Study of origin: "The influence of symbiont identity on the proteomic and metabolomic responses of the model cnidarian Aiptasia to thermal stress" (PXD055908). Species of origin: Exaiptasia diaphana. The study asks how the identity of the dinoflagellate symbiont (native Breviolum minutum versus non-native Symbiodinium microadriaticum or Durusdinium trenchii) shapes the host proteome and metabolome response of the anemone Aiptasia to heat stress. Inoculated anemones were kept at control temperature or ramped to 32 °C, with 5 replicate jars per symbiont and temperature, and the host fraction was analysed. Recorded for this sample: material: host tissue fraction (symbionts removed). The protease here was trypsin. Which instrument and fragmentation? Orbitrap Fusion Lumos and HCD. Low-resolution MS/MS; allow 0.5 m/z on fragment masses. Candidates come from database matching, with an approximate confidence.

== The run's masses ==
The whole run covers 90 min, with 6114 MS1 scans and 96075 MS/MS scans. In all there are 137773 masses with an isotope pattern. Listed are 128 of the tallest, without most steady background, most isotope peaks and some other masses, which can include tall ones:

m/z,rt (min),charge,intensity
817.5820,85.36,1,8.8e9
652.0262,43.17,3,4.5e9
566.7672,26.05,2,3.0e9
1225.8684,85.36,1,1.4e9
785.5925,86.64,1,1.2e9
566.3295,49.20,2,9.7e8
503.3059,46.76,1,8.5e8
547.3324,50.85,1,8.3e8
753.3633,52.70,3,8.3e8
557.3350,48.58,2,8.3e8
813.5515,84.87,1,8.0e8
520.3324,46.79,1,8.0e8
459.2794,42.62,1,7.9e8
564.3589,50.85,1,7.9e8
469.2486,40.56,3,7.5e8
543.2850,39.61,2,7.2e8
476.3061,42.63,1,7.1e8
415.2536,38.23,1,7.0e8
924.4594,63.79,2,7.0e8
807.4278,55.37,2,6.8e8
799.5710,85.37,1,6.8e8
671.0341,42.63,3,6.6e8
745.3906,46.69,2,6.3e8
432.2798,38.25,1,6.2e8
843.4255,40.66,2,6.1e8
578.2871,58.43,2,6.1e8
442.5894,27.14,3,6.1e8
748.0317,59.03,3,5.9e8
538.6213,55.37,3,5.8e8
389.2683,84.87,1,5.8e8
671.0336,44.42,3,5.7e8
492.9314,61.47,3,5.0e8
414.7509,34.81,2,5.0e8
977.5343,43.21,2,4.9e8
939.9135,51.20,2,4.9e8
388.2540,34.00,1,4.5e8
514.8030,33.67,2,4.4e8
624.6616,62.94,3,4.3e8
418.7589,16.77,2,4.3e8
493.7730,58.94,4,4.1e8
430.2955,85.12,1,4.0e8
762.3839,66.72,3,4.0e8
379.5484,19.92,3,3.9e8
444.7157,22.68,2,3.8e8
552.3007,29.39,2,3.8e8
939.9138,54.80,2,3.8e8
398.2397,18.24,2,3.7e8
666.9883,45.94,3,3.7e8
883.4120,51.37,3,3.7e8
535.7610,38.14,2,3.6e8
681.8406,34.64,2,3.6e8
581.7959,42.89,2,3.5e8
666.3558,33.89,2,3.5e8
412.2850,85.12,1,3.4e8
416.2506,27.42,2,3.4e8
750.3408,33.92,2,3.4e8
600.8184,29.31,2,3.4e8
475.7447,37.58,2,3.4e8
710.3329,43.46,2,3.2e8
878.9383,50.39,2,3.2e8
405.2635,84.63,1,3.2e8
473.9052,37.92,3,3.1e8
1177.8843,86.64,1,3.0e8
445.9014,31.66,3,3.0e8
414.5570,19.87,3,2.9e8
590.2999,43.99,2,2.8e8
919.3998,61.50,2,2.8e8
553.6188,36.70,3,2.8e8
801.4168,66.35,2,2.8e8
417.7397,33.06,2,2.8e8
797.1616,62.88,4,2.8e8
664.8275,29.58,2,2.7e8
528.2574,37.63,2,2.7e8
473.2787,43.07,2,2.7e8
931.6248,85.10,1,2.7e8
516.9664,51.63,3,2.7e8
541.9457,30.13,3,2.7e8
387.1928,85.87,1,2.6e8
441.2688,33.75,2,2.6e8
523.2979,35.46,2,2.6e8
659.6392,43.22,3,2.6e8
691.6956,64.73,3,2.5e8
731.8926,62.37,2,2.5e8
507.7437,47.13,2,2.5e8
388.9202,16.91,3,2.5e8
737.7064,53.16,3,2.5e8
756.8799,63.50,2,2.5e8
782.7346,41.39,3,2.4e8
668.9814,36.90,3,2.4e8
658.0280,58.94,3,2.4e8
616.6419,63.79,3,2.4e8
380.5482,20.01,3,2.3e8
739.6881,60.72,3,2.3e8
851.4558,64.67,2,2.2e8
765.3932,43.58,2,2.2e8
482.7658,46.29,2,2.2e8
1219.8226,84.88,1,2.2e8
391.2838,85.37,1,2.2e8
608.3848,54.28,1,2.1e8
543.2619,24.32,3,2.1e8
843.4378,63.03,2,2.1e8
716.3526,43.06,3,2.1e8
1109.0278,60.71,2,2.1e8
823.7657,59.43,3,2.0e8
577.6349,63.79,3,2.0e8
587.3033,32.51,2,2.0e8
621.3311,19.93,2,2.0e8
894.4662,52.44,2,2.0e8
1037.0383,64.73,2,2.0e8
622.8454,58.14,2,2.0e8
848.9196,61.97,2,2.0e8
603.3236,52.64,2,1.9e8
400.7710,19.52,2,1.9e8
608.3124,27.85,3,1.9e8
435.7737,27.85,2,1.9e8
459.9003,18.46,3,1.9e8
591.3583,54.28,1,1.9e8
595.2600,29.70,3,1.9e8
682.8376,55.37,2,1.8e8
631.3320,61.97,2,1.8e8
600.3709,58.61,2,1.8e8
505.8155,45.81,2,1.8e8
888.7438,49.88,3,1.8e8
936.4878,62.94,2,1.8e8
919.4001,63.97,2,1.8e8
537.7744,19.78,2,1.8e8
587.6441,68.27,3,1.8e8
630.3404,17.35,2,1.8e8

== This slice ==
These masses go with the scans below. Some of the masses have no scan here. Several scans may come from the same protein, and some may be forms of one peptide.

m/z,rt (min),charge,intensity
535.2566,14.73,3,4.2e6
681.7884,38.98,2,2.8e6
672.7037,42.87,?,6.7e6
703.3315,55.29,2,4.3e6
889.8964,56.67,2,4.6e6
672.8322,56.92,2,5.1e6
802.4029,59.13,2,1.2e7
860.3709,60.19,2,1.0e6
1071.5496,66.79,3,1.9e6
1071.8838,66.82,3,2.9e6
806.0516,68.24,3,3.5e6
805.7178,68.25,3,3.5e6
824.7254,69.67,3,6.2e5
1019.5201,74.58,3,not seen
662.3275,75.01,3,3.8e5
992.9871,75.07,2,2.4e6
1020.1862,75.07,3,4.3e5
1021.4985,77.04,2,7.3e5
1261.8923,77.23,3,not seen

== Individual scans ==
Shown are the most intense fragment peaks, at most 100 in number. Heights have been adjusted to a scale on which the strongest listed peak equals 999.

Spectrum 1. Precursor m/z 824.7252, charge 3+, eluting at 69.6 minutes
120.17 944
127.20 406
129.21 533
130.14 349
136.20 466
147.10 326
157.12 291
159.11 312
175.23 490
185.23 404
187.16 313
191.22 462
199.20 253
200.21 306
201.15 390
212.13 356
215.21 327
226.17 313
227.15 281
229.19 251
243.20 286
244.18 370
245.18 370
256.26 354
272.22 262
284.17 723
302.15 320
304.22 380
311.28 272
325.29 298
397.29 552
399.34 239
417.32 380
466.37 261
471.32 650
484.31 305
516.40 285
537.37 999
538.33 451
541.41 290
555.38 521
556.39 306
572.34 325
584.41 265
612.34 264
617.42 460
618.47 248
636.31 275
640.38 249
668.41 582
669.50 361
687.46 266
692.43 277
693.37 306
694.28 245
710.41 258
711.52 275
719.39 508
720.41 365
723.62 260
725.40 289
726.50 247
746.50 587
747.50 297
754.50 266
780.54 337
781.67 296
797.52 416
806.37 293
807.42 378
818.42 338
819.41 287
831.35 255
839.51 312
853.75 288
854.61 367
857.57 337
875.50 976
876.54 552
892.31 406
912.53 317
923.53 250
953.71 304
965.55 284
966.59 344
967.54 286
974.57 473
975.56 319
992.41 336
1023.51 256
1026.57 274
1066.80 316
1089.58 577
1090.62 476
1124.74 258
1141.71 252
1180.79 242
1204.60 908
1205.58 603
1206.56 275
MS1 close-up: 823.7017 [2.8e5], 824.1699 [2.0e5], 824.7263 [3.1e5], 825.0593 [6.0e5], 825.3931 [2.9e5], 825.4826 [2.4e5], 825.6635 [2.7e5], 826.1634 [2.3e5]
Candidates, best first:
  [+57.0215]-PEISAIEDENLDDVEETVLER | 70%
  anything else | 30%
Source protein: Mitochondrial import receptor subunit TOM22 homolog (A0A913X514), if the peptide is right
Marked peaks: 127.20 is a1; 157.12 is y1-H2O; 175.23 is y1; 199.20 is b3++; 256.26 is a2; 284.17 is b2; 304.22 is y2; 397.29 is b3; 399.34 is y3-H2O or b7++; 417.32 is y3; 466.37 is b4-H2O; 484.31 is b4; 516.40 is y4; 537.37 is b5-H2O; 538.33 is b5-H2O isotope; 555.38 is b5; 617.42 is y5; 618.47 is y5 isotope; 640.38 is a6; 668.41 is b6; 692.43 is b12++; 746.50 is y6; 747.50 is y6 isotope; 797.52 is b7; 875.50 is y7; 876.54 is y7 isotope; 912.53 is b8; 974.57 is y8; 975.56 is y8 isotope; 1023.51 is b9-H2O; 1089.58 is y9; 1090.62 is y9 isotope; 1204.60 is y10; 1205.58 is y10 isotope

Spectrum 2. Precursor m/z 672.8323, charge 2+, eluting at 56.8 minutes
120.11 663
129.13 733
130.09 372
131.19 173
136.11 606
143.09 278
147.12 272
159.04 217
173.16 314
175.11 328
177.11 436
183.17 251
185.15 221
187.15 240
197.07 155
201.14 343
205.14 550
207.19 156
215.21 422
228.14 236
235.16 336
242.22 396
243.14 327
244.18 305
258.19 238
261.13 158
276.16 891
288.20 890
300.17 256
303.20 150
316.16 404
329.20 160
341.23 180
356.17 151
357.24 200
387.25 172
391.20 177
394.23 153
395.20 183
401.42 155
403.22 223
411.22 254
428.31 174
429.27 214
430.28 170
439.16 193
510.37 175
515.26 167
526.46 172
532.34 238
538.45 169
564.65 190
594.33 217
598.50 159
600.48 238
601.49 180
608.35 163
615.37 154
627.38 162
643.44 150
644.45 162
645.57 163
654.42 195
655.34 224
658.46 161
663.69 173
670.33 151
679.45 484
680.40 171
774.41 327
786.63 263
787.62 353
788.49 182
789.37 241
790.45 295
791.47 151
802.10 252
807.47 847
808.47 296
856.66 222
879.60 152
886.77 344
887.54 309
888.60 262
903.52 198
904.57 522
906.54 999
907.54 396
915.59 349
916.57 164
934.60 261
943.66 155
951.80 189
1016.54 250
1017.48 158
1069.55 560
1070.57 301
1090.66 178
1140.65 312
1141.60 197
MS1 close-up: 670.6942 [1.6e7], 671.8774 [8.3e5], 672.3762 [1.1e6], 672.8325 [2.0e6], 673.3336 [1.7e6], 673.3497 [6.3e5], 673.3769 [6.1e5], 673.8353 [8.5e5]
Candidates, best first:
  GFAYVQFEDIR | 99%
Source protein: Serine/arginine-rich splicing factor 10 (A0A913XQ36)
Marked peaks: 120.11 is immonium F; 136.11 is immonium Y; 175.11 is y1; 177.11 is a2; 187.15 is b2-H2O; 205.14 is b2; 258.19 is b3-H2O; 276.16 is b3; 288.20 is y2; 403.22 is y3; 411.22 is a4; 439.16 is b4; 515.26 is y4-NH3; 532.34 is y4; 644.45 is y10++; 679.45 is y5; 680.40 is y5 isotope; 807.47 is y6; 808.47 is y6 isotope; 906.54 is y7; 907.54 is y7 isotope; 1069.55 is y8; 1070.57 is y8 isotope; 1140.65 is y9; 1141.60 is y9 isotope

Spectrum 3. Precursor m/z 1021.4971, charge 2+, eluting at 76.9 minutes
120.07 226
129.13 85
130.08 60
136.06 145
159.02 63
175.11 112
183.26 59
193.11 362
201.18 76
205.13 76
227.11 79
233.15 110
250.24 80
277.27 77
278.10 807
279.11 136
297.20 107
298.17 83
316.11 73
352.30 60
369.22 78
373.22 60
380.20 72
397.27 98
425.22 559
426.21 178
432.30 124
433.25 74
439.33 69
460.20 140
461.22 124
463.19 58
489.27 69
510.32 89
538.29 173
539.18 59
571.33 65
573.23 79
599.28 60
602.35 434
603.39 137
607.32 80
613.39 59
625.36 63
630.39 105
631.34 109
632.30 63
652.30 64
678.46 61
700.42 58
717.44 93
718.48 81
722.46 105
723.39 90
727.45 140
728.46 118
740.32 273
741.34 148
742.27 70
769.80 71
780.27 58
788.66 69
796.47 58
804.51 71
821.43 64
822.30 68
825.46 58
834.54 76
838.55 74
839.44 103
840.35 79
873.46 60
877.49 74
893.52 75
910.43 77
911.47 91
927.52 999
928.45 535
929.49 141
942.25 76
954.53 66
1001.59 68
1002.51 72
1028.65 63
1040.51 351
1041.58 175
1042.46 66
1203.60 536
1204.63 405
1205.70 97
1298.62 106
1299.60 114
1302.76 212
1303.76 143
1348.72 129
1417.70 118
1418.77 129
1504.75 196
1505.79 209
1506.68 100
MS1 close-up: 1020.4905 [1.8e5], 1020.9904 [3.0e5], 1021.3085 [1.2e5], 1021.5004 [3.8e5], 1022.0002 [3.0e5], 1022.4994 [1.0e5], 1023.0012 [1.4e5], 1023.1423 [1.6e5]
Candidates, best first:
  [+57.0215]-YGFISDVYIPLDYYTR | 80%
  anything else | 20%
Source protein: a variant or close relative of Serine/arginine-rich splicing factor 10 (A0A913XQ36), if the peptide is right
Marked peaks: 120.07 is immonium F; 136.06 is immonium Y; 175.11 is y1; 193.11 is a1; 250.24 is a2; 278.10 is b2; 397.27 is a3; 425.22 is b3; 426.21 is b3 isotope; 439.33 is y3; 510.32 is a4; 538.29 is b4; 539.18 is b4 isotope; 602.35 is y4; 603.39 is y4 isotope; 607.32 is b5-H2O; 625.36 is b5; 717.44 is y5; 722.46 is b6-H2O; 740.32 is b6; 741.34 is b6 isotope; 821.43 is b7-H2O; 839.44 is b7; 910.43 is y7-NH3; 911.47 is y15++; 927.52 is y7; 928.45 is y7 isotope; 1002.51 is b8; 1040.51 is y8; 1041.58 is y8 isotope; 1203.60 is y9; 1204.63 is y9 isotope; 1302.76 is y10; 1303.76 is y10 isotope; 1417.70 is y11; 1418.77 is y11 isotope; 1504.75 is y12; 1505.79 is y12 isotope

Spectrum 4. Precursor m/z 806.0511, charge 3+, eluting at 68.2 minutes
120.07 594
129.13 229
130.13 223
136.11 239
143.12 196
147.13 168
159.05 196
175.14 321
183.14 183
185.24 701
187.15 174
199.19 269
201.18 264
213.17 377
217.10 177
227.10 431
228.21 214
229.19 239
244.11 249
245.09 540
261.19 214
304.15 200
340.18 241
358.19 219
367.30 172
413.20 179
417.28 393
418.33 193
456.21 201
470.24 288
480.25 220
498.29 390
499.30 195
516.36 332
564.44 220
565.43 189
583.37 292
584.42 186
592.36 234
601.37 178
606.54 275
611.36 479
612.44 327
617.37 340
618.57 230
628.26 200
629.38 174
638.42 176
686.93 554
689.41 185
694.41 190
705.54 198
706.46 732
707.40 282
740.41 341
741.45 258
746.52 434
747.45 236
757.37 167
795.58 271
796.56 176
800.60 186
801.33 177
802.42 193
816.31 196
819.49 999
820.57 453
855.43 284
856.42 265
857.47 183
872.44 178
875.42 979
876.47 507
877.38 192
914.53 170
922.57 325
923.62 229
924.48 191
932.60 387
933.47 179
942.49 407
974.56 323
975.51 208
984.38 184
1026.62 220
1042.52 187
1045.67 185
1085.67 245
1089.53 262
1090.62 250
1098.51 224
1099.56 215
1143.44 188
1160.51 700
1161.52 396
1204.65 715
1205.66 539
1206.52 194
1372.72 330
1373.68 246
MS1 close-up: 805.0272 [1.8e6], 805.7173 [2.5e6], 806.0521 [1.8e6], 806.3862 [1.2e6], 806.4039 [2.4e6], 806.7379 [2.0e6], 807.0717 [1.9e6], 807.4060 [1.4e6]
Candidates, best first:
  PEISAIEDENLDDVEETVLER picked at isotope +1 | 99%
Source protein: Mitochondrial import receptor subunit TOM22 homolog (A0A913X514)
Marked peaks: 175.14 is y1; 199.19 is a2; 227.10 is b2; 304.15 is y2; 340.18 is b3; 417.28 is y3; 480.25 is b5-H2O; 498.29 is b5; 516.36 is y4; 583.37 is a6; 606.54 is b11++; 611.36 is b6; 617.37 is y5; 740.41 is b7; 746.52 is y6; 747.45 is y6 isotope; 855.43 is b8; 875.42 is y7; 876.47 is y7 isotope; 974.56 is y8; 975.51 is y8 isotope; 984.38 is b9; 1089.53 is y9; 1098.51 is b10; 1204.65 is y10; 1205.66 is y10 isotope

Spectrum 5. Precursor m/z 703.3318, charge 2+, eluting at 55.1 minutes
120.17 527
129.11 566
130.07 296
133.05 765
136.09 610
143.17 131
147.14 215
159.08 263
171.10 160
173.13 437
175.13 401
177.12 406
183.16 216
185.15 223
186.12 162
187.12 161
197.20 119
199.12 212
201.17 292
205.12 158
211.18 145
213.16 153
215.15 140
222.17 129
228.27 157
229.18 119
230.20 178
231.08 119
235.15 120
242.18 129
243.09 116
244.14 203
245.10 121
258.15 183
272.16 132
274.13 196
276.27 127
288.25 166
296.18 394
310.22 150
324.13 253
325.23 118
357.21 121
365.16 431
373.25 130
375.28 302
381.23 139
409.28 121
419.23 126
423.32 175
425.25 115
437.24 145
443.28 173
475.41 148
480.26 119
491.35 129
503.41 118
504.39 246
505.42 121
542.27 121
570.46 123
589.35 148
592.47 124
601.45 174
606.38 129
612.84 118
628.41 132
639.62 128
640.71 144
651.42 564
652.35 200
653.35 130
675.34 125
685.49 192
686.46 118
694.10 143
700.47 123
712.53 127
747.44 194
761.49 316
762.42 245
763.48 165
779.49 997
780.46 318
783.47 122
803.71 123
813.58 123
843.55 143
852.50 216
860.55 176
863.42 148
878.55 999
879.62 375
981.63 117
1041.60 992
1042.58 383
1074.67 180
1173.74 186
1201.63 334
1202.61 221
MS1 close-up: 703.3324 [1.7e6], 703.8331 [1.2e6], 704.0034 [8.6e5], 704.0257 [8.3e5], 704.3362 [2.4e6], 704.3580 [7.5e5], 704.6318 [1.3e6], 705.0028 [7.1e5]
Candidates, best first:
  GFC[+57.0215]YVQFESIR | 99%
Source protein: a variant or close relative of Serine/arginine-rich splicing factor 10 (A0A913XQ36)
Marked peaks: 120.17 is immonium F; 136.09 is immonium Y; 175.13 is y1; 177.12 is a2; 205.12 is b2; 288.25 is y2; 365.16 is b3; 375.28 is y3; 504.39 is y4; 601.45 is y9++; 651.42 is y5; 652.35 is y5 isotope; 779.49 is y6; 780.46 is y6 isotope; 860.55 is y7-H2O; 878.55 is y7; 879.62 is y7 isotope; 1041.60 is y8; 1042.58 is y8 isotope; 1201.63 is y9; 1202.61 is y9 isotope

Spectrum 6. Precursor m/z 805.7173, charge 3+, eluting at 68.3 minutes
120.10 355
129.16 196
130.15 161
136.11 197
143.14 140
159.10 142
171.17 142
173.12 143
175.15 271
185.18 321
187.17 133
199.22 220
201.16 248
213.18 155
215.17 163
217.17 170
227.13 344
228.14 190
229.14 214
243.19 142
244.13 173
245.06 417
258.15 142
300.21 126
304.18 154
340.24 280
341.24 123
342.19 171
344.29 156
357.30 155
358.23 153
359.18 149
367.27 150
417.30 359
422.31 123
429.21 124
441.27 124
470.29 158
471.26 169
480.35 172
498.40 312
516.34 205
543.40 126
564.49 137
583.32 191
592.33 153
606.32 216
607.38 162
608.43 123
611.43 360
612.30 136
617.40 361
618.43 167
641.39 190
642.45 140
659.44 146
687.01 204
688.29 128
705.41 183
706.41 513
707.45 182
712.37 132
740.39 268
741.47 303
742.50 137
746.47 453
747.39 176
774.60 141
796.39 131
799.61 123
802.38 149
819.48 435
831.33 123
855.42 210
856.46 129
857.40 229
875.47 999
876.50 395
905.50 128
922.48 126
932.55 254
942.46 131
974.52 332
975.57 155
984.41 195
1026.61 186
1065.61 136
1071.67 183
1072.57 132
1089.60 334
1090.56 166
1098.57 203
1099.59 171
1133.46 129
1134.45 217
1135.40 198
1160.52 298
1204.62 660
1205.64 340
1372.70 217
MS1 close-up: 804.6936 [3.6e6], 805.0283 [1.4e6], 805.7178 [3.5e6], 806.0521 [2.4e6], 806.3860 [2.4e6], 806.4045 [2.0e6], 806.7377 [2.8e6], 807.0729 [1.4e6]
Candidates, best first:
  PEISAIEDENLDDVEETVLER | 99%
Source protein: Mitochondrial import receptor subunit TOM22 homolog (A0A913X514)
Marked peaks: 175.15 is y1; 199.22 is a2; 227.13 is b2; 304.18 is y2; 340.24 is b3; 417.30 is y3; 470.29 is a5; 498.40 is b5; 516.34 is y4; 606.32 is b11++; 611.43 is b6; 612.30 is b6 isotope; 617.40 is y5; 618.43 is y5 isotope; 659.44 is y11++; 740.39 is b7; 746.47 is y6; 747.39 is y6 isotope; 855.42 is b8; 856.46 is b8 isotope; 875.47 is y7; 876.50 is y7 isotope; 974.52 is y8; 975.57 is y8 isotope; 984.41 is b9; 1089.60 is y9; 1090.56 is y9 isotope; 1098.57 is b10; 1099.59 is b10 isotope; 1204.62 is y10; 1205.64 is y10 isotope

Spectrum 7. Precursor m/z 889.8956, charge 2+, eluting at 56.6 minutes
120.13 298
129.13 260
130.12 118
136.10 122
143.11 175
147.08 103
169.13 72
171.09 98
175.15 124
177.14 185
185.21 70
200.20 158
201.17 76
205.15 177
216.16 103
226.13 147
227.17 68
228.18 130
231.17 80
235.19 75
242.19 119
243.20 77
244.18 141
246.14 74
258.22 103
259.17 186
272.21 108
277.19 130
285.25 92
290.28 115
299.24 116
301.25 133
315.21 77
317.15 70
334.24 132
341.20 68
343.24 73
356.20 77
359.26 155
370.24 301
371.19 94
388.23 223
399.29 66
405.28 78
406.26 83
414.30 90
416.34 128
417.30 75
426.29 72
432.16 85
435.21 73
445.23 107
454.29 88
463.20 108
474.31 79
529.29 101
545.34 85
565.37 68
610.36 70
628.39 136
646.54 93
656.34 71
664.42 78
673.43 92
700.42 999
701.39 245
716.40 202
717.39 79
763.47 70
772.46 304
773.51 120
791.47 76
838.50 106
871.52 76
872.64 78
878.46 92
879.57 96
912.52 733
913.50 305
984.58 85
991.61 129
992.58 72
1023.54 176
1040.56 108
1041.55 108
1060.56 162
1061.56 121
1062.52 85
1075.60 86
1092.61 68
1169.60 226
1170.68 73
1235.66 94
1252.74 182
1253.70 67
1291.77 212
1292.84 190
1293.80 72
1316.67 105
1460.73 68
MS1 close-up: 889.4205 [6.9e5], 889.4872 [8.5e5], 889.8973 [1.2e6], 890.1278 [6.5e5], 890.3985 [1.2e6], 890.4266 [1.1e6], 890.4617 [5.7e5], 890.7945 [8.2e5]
Candidates, best first:
  GFEEFEQPDPEDLAR | 99%
Source protein: Eukaryotic translation initiation factor 4H (A0A913Y400)
Marked peaks: 120.13 is immonium F; 175.15 is y1; 177.14 is a2; 205.15 is b2; 228.18 is y2-H2O; 246.14 is y2; 317.15 is b3-NH3; 334.24 is b3; 341.20 is y3-H2O; 359.26 is y3; 399.29 is y7-H2O++; 435.21 is a4; 445.23 is b4-H2O; 463.20 is b4; 474.31 is y4; 610.36 is b5; 700.42 is y6; 701.39 is y6 isotope; 912.52 is y8; 913.50 is y8 isotope; 1023.54 is y9-NH3; 1040.56 is y9; 1169.60 is y10; 1170.68 is y10 isotope; 1316.67 is y11

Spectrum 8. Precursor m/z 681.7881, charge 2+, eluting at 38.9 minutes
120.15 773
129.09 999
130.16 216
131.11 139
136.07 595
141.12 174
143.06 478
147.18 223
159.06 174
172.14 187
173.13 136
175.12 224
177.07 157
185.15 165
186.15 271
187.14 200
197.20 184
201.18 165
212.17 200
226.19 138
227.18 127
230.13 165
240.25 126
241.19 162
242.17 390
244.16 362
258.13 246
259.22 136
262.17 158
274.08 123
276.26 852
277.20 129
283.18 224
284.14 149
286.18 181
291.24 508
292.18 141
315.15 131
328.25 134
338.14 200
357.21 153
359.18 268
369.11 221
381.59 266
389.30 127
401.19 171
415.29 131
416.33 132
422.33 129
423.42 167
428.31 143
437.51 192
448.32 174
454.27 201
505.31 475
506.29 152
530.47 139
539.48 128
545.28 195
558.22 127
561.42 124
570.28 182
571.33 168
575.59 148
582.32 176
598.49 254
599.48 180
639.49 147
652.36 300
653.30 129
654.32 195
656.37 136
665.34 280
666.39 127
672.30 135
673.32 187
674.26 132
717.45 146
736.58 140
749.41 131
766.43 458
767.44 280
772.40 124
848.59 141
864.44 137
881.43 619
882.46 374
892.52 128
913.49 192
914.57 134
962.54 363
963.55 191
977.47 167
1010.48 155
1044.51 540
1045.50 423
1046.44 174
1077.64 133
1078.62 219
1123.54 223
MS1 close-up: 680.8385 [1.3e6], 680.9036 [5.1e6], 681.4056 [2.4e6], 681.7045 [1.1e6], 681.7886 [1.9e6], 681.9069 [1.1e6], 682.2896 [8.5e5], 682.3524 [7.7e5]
Candidates, best first:
  GGGFYDNFGGDTR | 99%
Source protein: Eukaryotic translation initiation factor 4H (A0A913Y400)
Marked peaks: 120.15 is immonium F; 136.07 is immonium Y; 172.14 is b3; 175.12 is y1; 276.26 is y2; 291.24 is a4; 448.32 is y4; 454.27 is a5; 505.31 is y5; 506.29 is y5 isotope; 652.36 is y6; 653.30 is y6 isotope; 749.41 is y7-NH3; 766.43 is y7; 767.44 is y7 isotope; 864.44 is y8-NH3; 881.43 is y8; 882.46 is y8 isotope; 1044.51 is y9; 1045.50 is y9 isotope

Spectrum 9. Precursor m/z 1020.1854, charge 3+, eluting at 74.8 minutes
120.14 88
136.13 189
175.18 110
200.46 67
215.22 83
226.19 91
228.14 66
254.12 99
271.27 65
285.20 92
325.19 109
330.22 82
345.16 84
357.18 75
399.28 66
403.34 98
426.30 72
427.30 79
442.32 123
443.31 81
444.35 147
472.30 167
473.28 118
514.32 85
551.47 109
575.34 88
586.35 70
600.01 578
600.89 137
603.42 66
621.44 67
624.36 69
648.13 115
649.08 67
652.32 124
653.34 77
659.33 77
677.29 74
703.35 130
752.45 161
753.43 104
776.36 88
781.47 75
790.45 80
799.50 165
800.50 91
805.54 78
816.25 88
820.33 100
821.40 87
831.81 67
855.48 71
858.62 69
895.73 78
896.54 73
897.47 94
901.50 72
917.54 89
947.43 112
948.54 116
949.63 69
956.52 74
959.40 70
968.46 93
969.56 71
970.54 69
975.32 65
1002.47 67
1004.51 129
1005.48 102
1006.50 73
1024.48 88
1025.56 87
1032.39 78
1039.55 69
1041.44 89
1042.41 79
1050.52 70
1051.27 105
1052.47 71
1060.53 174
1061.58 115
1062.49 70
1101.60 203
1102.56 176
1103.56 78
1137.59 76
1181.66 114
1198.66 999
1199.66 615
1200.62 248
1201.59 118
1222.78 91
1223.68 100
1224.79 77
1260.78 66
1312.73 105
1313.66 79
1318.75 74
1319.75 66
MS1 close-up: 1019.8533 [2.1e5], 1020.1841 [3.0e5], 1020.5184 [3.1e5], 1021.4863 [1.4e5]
Candidates, best first:
  GPVAFPTEPPFTAYVGNLPPSTIQGDLDR picked at isotope +2 | 99%
Source protein: Eukaryotic translation initiation factor 4H (A0A913Y400)
Marked peaks: 120.14 is immonium F; 136.13 is immonium Y; 175.18 is y1; 226.19 is a3; 254.12 is b3; 325.19 is b4; 403.34 is y3; 444.35 is a5; 472.30 is b5; 575.34 is y5; 600.01 is y11++; 652.32 is b7-H2O; 703.35 is y6; 781.47 is b8-H2O; 799.50 is b8; 800.50 is b8 isotope; 896.54 is b9; 917.54 is y8; 1004.51 is y9; 1005.48 is y9 isotope; 1101.60 is y10; 1102.56 is y10 isotope; 1181.66 is y11-NH3; 1198.66 is y11; 1199.66 is y11 isotope; 1223.68 is b12-H2O; 1224.79 is b12-H2O isotope; 1312.73 is b13; 1313.66 is b13 isotope; 1318.75 is b26-H2O++

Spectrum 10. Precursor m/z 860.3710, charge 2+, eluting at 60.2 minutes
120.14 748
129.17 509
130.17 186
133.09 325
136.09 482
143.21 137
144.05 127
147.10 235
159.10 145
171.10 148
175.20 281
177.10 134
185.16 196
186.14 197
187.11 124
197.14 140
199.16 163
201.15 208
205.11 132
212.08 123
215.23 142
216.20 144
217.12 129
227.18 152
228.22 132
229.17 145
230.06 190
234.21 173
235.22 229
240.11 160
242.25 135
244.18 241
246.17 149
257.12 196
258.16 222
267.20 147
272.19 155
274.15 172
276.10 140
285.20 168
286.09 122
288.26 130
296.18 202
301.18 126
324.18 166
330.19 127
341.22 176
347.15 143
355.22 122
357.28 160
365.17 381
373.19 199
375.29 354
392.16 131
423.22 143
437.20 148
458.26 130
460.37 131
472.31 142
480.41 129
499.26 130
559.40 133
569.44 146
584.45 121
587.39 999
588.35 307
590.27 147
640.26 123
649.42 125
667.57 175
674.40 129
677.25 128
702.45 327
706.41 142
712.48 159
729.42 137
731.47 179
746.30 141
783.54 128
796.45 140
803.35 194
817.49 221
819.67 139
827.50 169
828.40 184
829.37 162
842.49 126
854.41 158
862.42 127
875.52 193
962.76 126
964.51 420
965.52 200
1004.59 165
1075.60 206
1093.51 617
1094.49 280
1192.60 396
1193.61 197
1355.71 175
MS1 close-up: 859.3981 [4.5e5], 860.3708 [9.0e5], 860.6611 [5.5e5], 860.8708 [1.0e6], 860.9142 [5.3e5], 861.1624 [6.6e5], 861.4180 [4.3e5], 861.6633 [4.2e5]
Candidates, best first:
  GFC[+57.0215]YVEFDDPDSLR | 99%
Source protein: Eukaryotic translation initiation factor 4H (A0A913Y400)
Marked peaks: 120.14 is immonium F; 136.09 is immonium Y; 175.20 is y1; 177.10 is a2; 205.11 is b2; 288.26 is y2; 347.15 is b3-H2O; 357.28 is y3-H2O; 365.17 is b3; 375.29 is y3; 472.31 is y4-H2O; 587.39 is y5; 588.35 is y5 isotope; 702.45 is y6; 817.49 is y7; 964.51 is y8; 965.52 is y8 isotope; 1093.51 is y9; 1094.49 is y9 isotope; 1192.60 is y10; 1193.61 is y10 isotope; 1355.71 is y11

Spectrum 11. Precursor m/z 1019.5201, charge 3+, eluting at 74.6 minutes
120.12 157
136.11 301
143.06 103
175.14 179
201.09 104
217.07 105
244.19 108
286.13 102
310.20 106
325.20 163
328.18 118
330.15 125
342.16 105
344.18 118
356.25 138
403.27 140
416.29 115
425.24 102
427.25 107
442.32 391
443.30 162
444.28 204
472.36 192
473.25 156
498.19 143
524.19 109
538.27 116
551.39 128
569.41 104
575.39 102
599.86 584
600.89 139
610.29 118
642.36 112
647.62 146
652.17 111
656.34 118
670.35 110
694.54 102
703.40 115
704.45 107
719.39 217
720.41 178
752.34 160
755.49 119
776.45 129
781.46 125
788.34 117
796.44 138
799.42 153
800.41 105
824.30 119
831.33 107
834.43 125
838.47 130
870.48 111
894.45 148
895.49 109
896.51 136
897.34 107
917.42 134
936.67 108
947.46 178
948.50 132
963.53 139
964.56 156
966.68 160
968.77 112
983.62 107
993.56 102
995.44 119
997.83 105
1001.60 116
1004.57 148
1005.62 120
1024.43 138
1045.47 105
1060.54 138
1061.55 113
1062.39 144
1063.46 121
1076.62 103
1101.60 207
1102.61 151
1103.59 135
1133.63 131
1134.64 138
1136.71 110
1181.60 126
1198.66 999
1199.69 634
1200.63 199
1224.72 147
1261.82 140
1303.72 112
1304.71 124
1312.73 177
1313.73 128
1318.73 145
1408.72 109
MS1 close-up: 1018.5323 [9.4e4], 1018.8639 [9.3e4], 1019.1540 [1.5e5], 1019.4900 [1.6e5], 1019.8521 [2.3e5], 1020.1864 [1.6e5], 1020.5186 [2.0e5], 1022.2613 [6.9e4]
Candidates, best first:
  GPVAFPTEPPFTAYVGNLPPSTIQGDLDR | 99%
Source protein: Eukaryotic translation initiation factor 4H (A0A913Y400)
Marked peaks: 120.12 is immonium F; 136.11 is immonium Y; 175.14 is y1; 325.20 is b4; 403.27 is y3; 444.28 is a5; 472.36 is b5; 551.39 is b6-H2O or y10++; 569.41 is b6; 575.39 is y5; 599.86 is y11++; 642.36 is a7; 670.35 is b7; 703.40 is y6; 781.46 is b8-H2O; 799.42 is b8; 896.51 is b9; 917.42 is y8; 993.56 is b10; 1004.57 is y9; 1005.62 is y9 isotope; 1101.60 is y10; 1102.61 is y10 isotope; 1181.60 is y11-NH3; 1198.66 is y11; 1199.69 is y11 isotope; 1312.73 is b13; 1313.73 is b13 isotope; 1408.72 is y13-NH3

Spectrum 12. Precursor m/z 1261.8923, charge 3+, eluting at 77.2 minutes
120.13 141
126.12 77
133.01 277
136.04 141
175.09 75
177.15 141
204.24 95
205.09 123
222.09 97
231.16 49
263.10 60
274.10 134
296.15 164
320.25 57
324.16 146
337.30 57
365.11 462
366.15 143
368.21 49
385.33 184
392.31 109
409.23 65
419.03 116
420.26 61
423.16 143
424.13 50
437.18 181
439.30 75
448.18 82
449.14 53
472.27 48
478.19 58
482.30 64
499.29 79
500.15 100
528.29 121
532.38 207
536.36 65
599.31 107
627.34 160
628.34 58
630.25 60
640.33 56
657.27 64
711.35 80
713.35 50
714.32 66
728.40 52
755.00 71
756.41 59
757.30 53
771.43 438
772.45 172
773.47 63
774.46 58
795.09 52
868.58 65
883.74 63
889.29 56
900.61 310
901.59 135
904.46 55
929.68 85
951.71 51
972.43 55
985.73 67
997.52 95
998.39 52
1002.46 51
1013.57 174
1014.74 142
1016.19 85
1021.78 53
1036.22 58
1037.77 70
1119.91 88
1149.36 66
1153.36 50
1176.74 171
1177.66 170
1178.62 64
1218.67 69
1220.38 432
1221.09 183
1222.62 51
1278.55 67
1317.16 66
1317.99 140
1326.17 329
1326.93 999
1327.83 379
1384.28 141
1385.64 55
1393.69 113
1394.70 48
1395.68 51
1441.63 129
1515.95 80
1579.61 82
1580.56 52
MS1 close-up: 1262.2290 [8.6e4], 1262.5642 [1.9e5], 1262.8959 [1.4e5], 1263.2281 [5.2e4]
Against scan 10, the neutral mass is about 2063.93 Da heavier. The peaks in common include scan 10's b2, b3 and y1.
Candidates, best first:
  GFC[+57.0215]YVEFDDPDSLRDALEFNGC[+57.0215]YIEGSQNPLR | 99%
Source protein: Eukaryotic translation initiation factor 4H (A0A913Y400)
Marked peaks: 120.13 is immonium F; 136.04 is immonium Y; 175.09 is y1; 177.15 is a2; 205.09 is b2; 365.11 is b3; 366.15 is b3 isotope; 385.33 is y3; 482.30 is y4-NH3; 499.29 is y4; 528.29 is b4; 599.31 is a5; 627.34 is b5 or y5; 714.32 is y6; 728.40 is a6; 756.41 is b6; 771.43 is y7; 772.45 is y7 isotope; 900.61 is y8; 901.59 is y8 isotope; 1013.57 is y9; 1014.74 is y9 isotope; 1119.91 is y19++; 1176.74 is y10 or y20++; 1220.38 is y21++; 1317.16 is y23-H2O++; 1326.17 is y23++; 1393.69 is y12; 1394.70 is y12 isotope; 1441.63 is y25++; 1579.61 is y27++ or b27++

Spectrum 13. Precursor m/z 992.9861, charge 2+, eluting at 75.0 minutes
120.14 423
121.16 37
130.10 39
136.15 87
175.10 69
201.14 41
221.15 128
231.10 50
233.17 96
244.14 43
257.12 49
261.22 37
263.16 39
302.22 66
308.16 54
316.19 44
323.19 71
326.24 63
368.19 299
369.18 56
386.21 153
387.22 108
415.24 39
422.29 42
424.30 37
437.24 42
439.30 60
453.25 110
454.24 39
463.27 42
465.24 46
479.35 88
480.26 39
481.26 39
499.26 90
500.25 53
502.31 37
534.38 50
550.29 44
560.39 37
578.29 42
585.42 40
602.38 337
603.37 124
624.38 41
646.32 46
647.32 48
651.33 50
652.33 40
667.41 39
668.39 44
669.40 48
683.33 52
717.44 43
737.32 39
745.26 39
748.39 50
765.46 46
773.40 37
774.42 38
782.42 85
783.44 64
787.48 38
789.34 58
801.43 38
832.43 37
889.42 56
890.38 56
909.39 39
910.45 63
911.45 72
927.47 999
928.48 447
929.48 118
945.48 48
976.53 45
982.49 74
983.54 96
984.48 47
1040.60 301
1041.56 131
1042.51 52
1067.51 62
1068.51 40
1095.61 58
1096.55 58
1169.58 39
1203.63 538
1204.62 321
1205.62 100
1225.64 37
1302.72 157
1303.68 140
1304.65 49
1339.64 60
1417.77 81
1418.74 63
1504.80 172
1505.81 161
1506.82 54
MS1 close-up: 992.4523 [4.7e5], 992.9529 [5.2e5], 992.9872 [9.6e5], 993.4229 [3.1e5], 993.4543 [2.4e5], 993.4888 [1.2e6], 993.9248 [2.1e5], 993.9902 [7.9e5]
Candidates, best first:
  YGFISDVYIPLDYYTR | 99%
Source protein: a variant or close relative of Serine/arginine-rich splicing factor 10 (A0A913XQ36)
Marked peaks: 120.14 is immonium F; 175.10 is y1; 221.15 is b2; 368.19 is b3; 369.18 is b3 isotope; 422.29 is y3-NH3; 439.30 is y3; 453.25 is a4; 463.27 is b4-H2O; 481.26 is b4; 550.29 is b5-H2O; 602.38 is y4; 603.37 is y4 isotope; 683.33 is b6; 717.44 is y5; 782.42 is b7; 910.45 is y7-NH3; 927.47 is y7; 928.48 is y7 isotope; 945.48 is b8; 1040.60 is y8; 1041.56 is y8 isotope; 1203.63 is y9; 1204.62 is y9 isotope; 1302.72 is y10; 1303.68 is y10 isotope; 1417.77 is y11; 1418.74 is y11 isotope; 1504.80 is y12; 1505.81 is y12 isotope

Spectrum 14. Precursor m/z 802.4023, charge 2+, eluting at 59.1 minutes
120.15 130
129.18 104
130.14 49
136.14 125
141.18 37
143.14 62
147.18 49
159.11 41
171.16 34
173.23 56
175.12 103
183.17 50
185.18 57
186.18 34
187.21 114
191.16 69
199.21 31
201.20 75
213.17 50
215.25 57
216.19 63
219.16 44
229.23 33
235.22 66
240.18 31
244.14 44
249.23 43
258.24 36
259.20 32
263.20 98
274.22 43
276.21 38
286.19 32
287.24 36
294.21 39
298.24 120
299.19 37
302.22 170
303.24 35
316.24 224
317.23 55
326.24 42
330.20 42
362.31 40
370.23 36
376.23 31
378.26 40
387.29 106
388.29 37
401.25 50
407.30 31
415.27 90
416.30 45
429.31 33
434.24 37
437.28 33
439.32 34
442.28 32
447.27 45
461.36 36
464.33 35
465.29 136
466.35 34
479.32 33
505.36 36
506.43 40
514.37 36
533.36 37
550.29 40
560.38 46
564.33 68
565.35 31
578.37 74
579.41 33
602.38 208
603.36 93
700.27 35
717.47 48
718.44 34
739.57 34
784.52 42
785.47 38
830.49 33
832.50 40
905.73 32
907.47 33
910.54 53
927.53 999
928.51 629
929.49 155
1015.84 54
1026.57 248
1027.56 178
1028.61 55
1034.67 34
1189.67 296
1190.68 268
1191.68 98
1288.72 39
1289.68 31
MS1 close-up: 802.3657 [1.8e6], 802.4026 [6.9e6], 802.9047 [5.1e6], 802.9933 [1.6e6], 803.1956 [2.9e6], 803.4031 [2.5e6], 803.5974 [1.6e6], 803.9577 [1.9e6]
Candidates, best first:
  ISDVYVPLDYYTR | 99%
Source protein: Serine/arginine-rich splicing factor 10 (A0A913XQ36)
Marked peaks: 136.14 is immonium Y; 173.23 is a2; 175.12 is y1; 183.17 is b2-H2O; 201.20 is b2; 258.24 is y2-H2O; 276.21 is y2; 298.24 is b3-H2O; 316.24 is b3; 387.29 is a4; 415.27 is b4; 439.32 is y3; 550.29 is a5; 560.38 is b5-H2O; 578.37 is b5; 579.41 is b5 isotope; 602.38 is y4; 603.36 is y4 isotope; 717.47 is y5; 830.49 is y6; 910.54 is y7-NH3; 927.53 is y7; 928.51 is y7 isotope; 1026.57 is y8; 1027.56 is y8 isotope; 1189.67 is y9; 1190.68 is y9 isotope; 1288.72 is y10; 1289.68 is y10 isotope

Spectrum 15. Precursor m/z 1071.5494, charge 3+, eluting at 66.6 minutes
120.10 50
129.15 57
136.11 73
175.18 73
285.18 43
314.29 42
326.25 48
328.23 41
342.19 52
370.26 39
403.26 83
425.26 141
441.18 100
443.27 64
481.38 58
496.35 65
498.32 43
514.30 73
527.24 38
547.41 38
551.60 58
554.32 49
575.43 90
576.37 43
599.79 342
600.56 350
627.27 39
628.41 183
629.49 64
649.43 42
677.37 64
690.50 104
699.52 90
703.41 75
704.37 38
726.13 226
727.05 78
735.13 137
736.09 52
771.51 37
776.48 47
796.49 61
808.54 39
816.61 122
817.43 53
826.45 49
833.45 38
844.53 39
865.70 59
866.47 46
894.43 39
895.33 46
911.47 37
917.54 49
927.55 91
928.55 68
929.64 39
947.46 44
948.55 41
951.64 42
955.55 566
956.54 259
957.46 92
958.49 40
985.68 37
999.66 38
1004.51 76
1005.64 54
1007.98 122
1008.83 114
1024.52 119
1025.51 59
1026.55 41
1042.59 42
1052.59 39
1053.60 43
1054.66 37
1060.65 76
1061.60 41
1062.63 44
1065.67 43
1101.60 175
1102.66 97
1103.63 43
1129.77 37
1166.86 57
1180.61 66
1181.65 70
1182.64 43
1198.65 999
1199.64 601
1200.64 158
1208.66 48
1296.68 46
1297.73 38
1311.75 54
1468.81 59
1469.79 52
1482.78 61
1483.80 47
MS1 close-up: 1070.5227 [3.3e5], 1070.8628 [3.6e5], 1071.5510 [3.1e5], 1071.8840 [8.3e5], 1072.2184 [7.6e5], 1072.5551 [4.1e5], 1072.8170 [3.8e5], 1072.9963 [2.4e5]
Relative to scan 11, this peptide measures about 156.09 Da heavier. Shared peaks include that scan's y1, y3, y6, y8, y9, y10, y11 and y11++. Shifted by that mass: that scan's b4 to 481.38 (b5 here), b5 to 628.41 (b6 here), b7 to 826.45 (b8 here), b8 to 955.55 (b9 here), b9 to 1052.59 (b10 here).
Candidates, best first:
  RGPVAFPTEPPFTAYVGNLPPSTIQGDLDR | 99%
Source protein: Eukaryotic translation initiation factor 4H (A0A913Y400)
Marked peaks: 120.10 is immonium F; 129.15 is a1; 136.11 is immonium Y; 175.18 is y1; 403.26 is y3; 481.38 is b5; 575.43 is b11++ or y5; 599.79 is y11++; 628.41 is b6; 629.49 is b6 isotope; 690.50 is b13-H2O++; 699.52 is b13++; 703.41 is y6; 704.37 is y6 isotope; 726.13 is b14-H2O++; 735.13 is b14++; 808.54 is b8-H2O; 816.61 is b15++ or y7; 826.45 is b8; 917.54 is y8; 927.55 is a9; 951.64 is b18++; 955.55 is b9; 956.54 is b9 isotope; 1004.51 is y9; 1005.64 is y9 isotope; 1007.98 is b19++; 1052.59 is b10; 1101.60 is y10; 1102.66 is y10 isotope; 1129.77 is y21++; 1180.61 is y11-H2O; 1181.65 is y11-NH3; 1182.64 is y11-NH3 isotope; 1198.65 is y11; 1199.64 is y11 isotope; 1296.68 is b12; 1297.73 is b12 isotope; 1311.75 is y12; 1468.81 is b14; 1469.79 is b14 isotope; 1482.78 is y14; 1483.80 is y14 isotope

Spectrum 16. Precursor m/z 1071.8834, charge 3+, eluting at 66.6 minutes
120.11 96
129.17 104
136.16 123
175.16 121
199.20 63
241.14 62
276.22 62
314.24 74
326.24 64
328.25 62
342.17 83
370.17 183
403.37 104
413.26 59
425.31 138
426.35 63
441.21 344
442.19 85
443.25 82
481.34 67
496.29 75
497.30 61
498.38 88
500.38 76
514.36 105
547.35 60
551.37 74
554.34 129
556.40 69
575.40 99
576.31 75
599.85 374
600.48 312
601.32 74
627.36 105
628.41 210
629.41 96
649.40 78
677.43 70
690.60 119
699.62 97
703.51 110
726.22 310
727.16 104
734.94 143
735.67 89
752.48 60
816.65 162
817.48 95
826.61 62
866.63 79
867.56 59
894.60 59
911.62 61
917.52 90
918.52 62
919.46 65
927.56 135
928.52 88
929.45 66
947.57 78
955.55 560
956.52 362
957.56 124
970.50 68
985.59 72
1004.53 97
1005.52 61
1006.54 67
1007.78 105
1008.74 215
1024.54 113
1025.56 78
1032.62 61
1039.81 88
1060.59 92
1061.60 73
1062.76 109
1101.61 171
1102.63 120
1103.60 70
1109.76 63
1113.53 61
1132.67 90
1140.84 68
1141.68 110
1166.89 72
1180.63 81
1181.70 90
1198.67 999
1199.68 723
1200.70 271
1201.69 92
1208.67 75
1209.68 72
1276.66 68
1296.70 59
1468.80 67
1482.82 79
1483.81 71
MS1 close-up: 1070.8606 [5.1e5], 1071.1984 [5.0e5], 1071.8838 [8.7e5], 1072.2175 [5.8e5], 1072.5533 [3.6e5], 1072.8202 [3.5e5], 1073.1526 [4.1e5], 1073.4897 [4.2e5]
Candidates, best first:
  RGPVAFPTEPPFTAYVGNLPPSTIQGDLDR picked at isotope +1 | 98%
Source protein: Eukaryotic translation initiation factor 4H (A0A913Y400)
Marked peaks: 120.11 is immonium F; 129.17 is a1; 136.16 is immonium Y; 175.16 is y1; 403.37 is y3; 481.34 is b5; 500.38 is y4-H2O; 551.37 is y10++; 575.40 is y5 or b11++; 599.85 is y11++; 628.41 is b6; 629.41 is b6 isotope; 699.62 is b13++; 703.51 is y6; 734.94 is b14++; 816.65 is b15++; 826.61 is b8; 894.60 is b17++; 917.52 is y8; 918.52 is y8 isotope; 927.56 is a9; 955.55 is b9; 956.52 is b9 isotope; 1004.53 is y9; 1005.52 is y9 isotope; 1032.62 is y19++; 1101.61 is y10; 1102.63 is y10 isotope; 1132.67 is b11-NH3; 1180.63 is y11-H2O; 1181.70 is y11-NH3; 1198.67 is y11; 1199.68 is y11 isotope; 1296.70 is b12; 1468.80 is b14; 1482.82 is y14; 1483.81 is y14 isotope

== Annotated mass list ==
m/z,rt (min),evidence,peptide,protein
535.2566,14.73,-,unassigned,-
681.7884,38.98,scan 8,GGGFYDNFGGDTR,Eukaryotic translation initiation factor 4H (A0A913Y400)
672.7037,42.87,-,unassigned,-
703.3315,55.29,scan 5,GFC[+57.0215]YVQFESIR,a variant or close relative of Serine/arginine-rich splicing factor 10 (A0A913XQ36)
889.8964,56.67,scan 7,GFEEFEQPDPEDLAR,Eukaryotic translation initiation factor 4H (A0A913Y400)
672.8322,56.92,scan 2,GFAYVQFEDIR,Serine/arginine-rich splicing factor 10 (A0A913XQ36)
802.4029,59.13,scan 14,ISDVYVPLDYYTR,Serine/arginine-rich splicing factor 10 (A0A913XQ36)
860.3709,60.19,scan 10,GFC[+57.0215]YVEFDDPDSLR,Eukaryotic translation initiation factor 4H (A0A913Y400)
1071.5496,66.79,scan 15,RGPVAFPTEPPFTAYVGNLPPSTIQGDLDR,Eukaryotic translation initiation factor 4H (A0A913Y400)
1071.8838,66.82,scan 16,RGPVAFPTEPPFTAYVGNLPPSTIQGDLDR picked at isotope +1,Eukaryotic translation initiation factor 4H (A0A913Y400)
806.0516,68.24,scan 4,PEISAIEDENLDDVEETVLER picked at isotope +1,Mitochondrial import receptor subunit TOM22 homolog (A0A913X514)
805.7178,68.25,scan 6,PEISAIEDENLDDVEETVLER,Mitochondrial import receptor subunit TOM22 homolog (A0A913X514)
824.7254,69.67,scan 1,[+57.0215]-PEISAIEDENLDDVEETVLER (uncertain),"Mitochondrial import receptor subunit TOM22 homolog (A0A913X514), if the peptide is right"
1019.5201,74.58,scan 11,GPVAFPTEPPFTAYVGNLPPSTIQGDLDR,Eukaryotic translation initiation factor 4H (A0A913Y400)
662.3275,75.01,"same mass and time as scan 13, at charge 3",YGFISDVYIPLDYYTR,a variant or close relative of Serine/arginine-rich splicing factor 10 (A0A913XQ36)
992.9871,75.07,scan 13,YGFISDVYIPLDYYTR,a variant or close relative of Serine/arginine-rich splicing factor 10 (A0A913XQ36)
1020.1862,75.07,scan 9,GPVAFPTEPPFTAYVGNLPPSTIQGDLDR picked at isotope +2,Eukaryotic translation initiation factor 4H (A0A913Y400)
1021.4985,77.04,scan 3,[+57.0215]-YGFISDVYIPLDYYTR (uncertain),"a variant or close relative of Serine/arginine-rich splicing factor 10 (A0A913XQ36), if the peptide is right"
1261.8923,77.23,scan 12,GFC[+57.0215]YVEFDDPDSLRDALEFNGC[+57.0215]YIEGSQNPLR,Eukaryotic translation initiation factor 4H (A0A913Y400)

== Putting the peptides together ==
- Scans 2, 5, 13 and 14: 4 peptides of Serine/arginine-rich splicing factor 10 (A0A913XQ36) or of its close relatives. Scan 3 may belong here too.
- Scans 7, 8, 9, 10, 11, 12, 15 and 16: 6 peptides of Eukaryotic translation initiation factor 4H (A0A913Y400). These scans cover residues 13-25, 36-65, 88-119 and 211-225 of its 282 residues.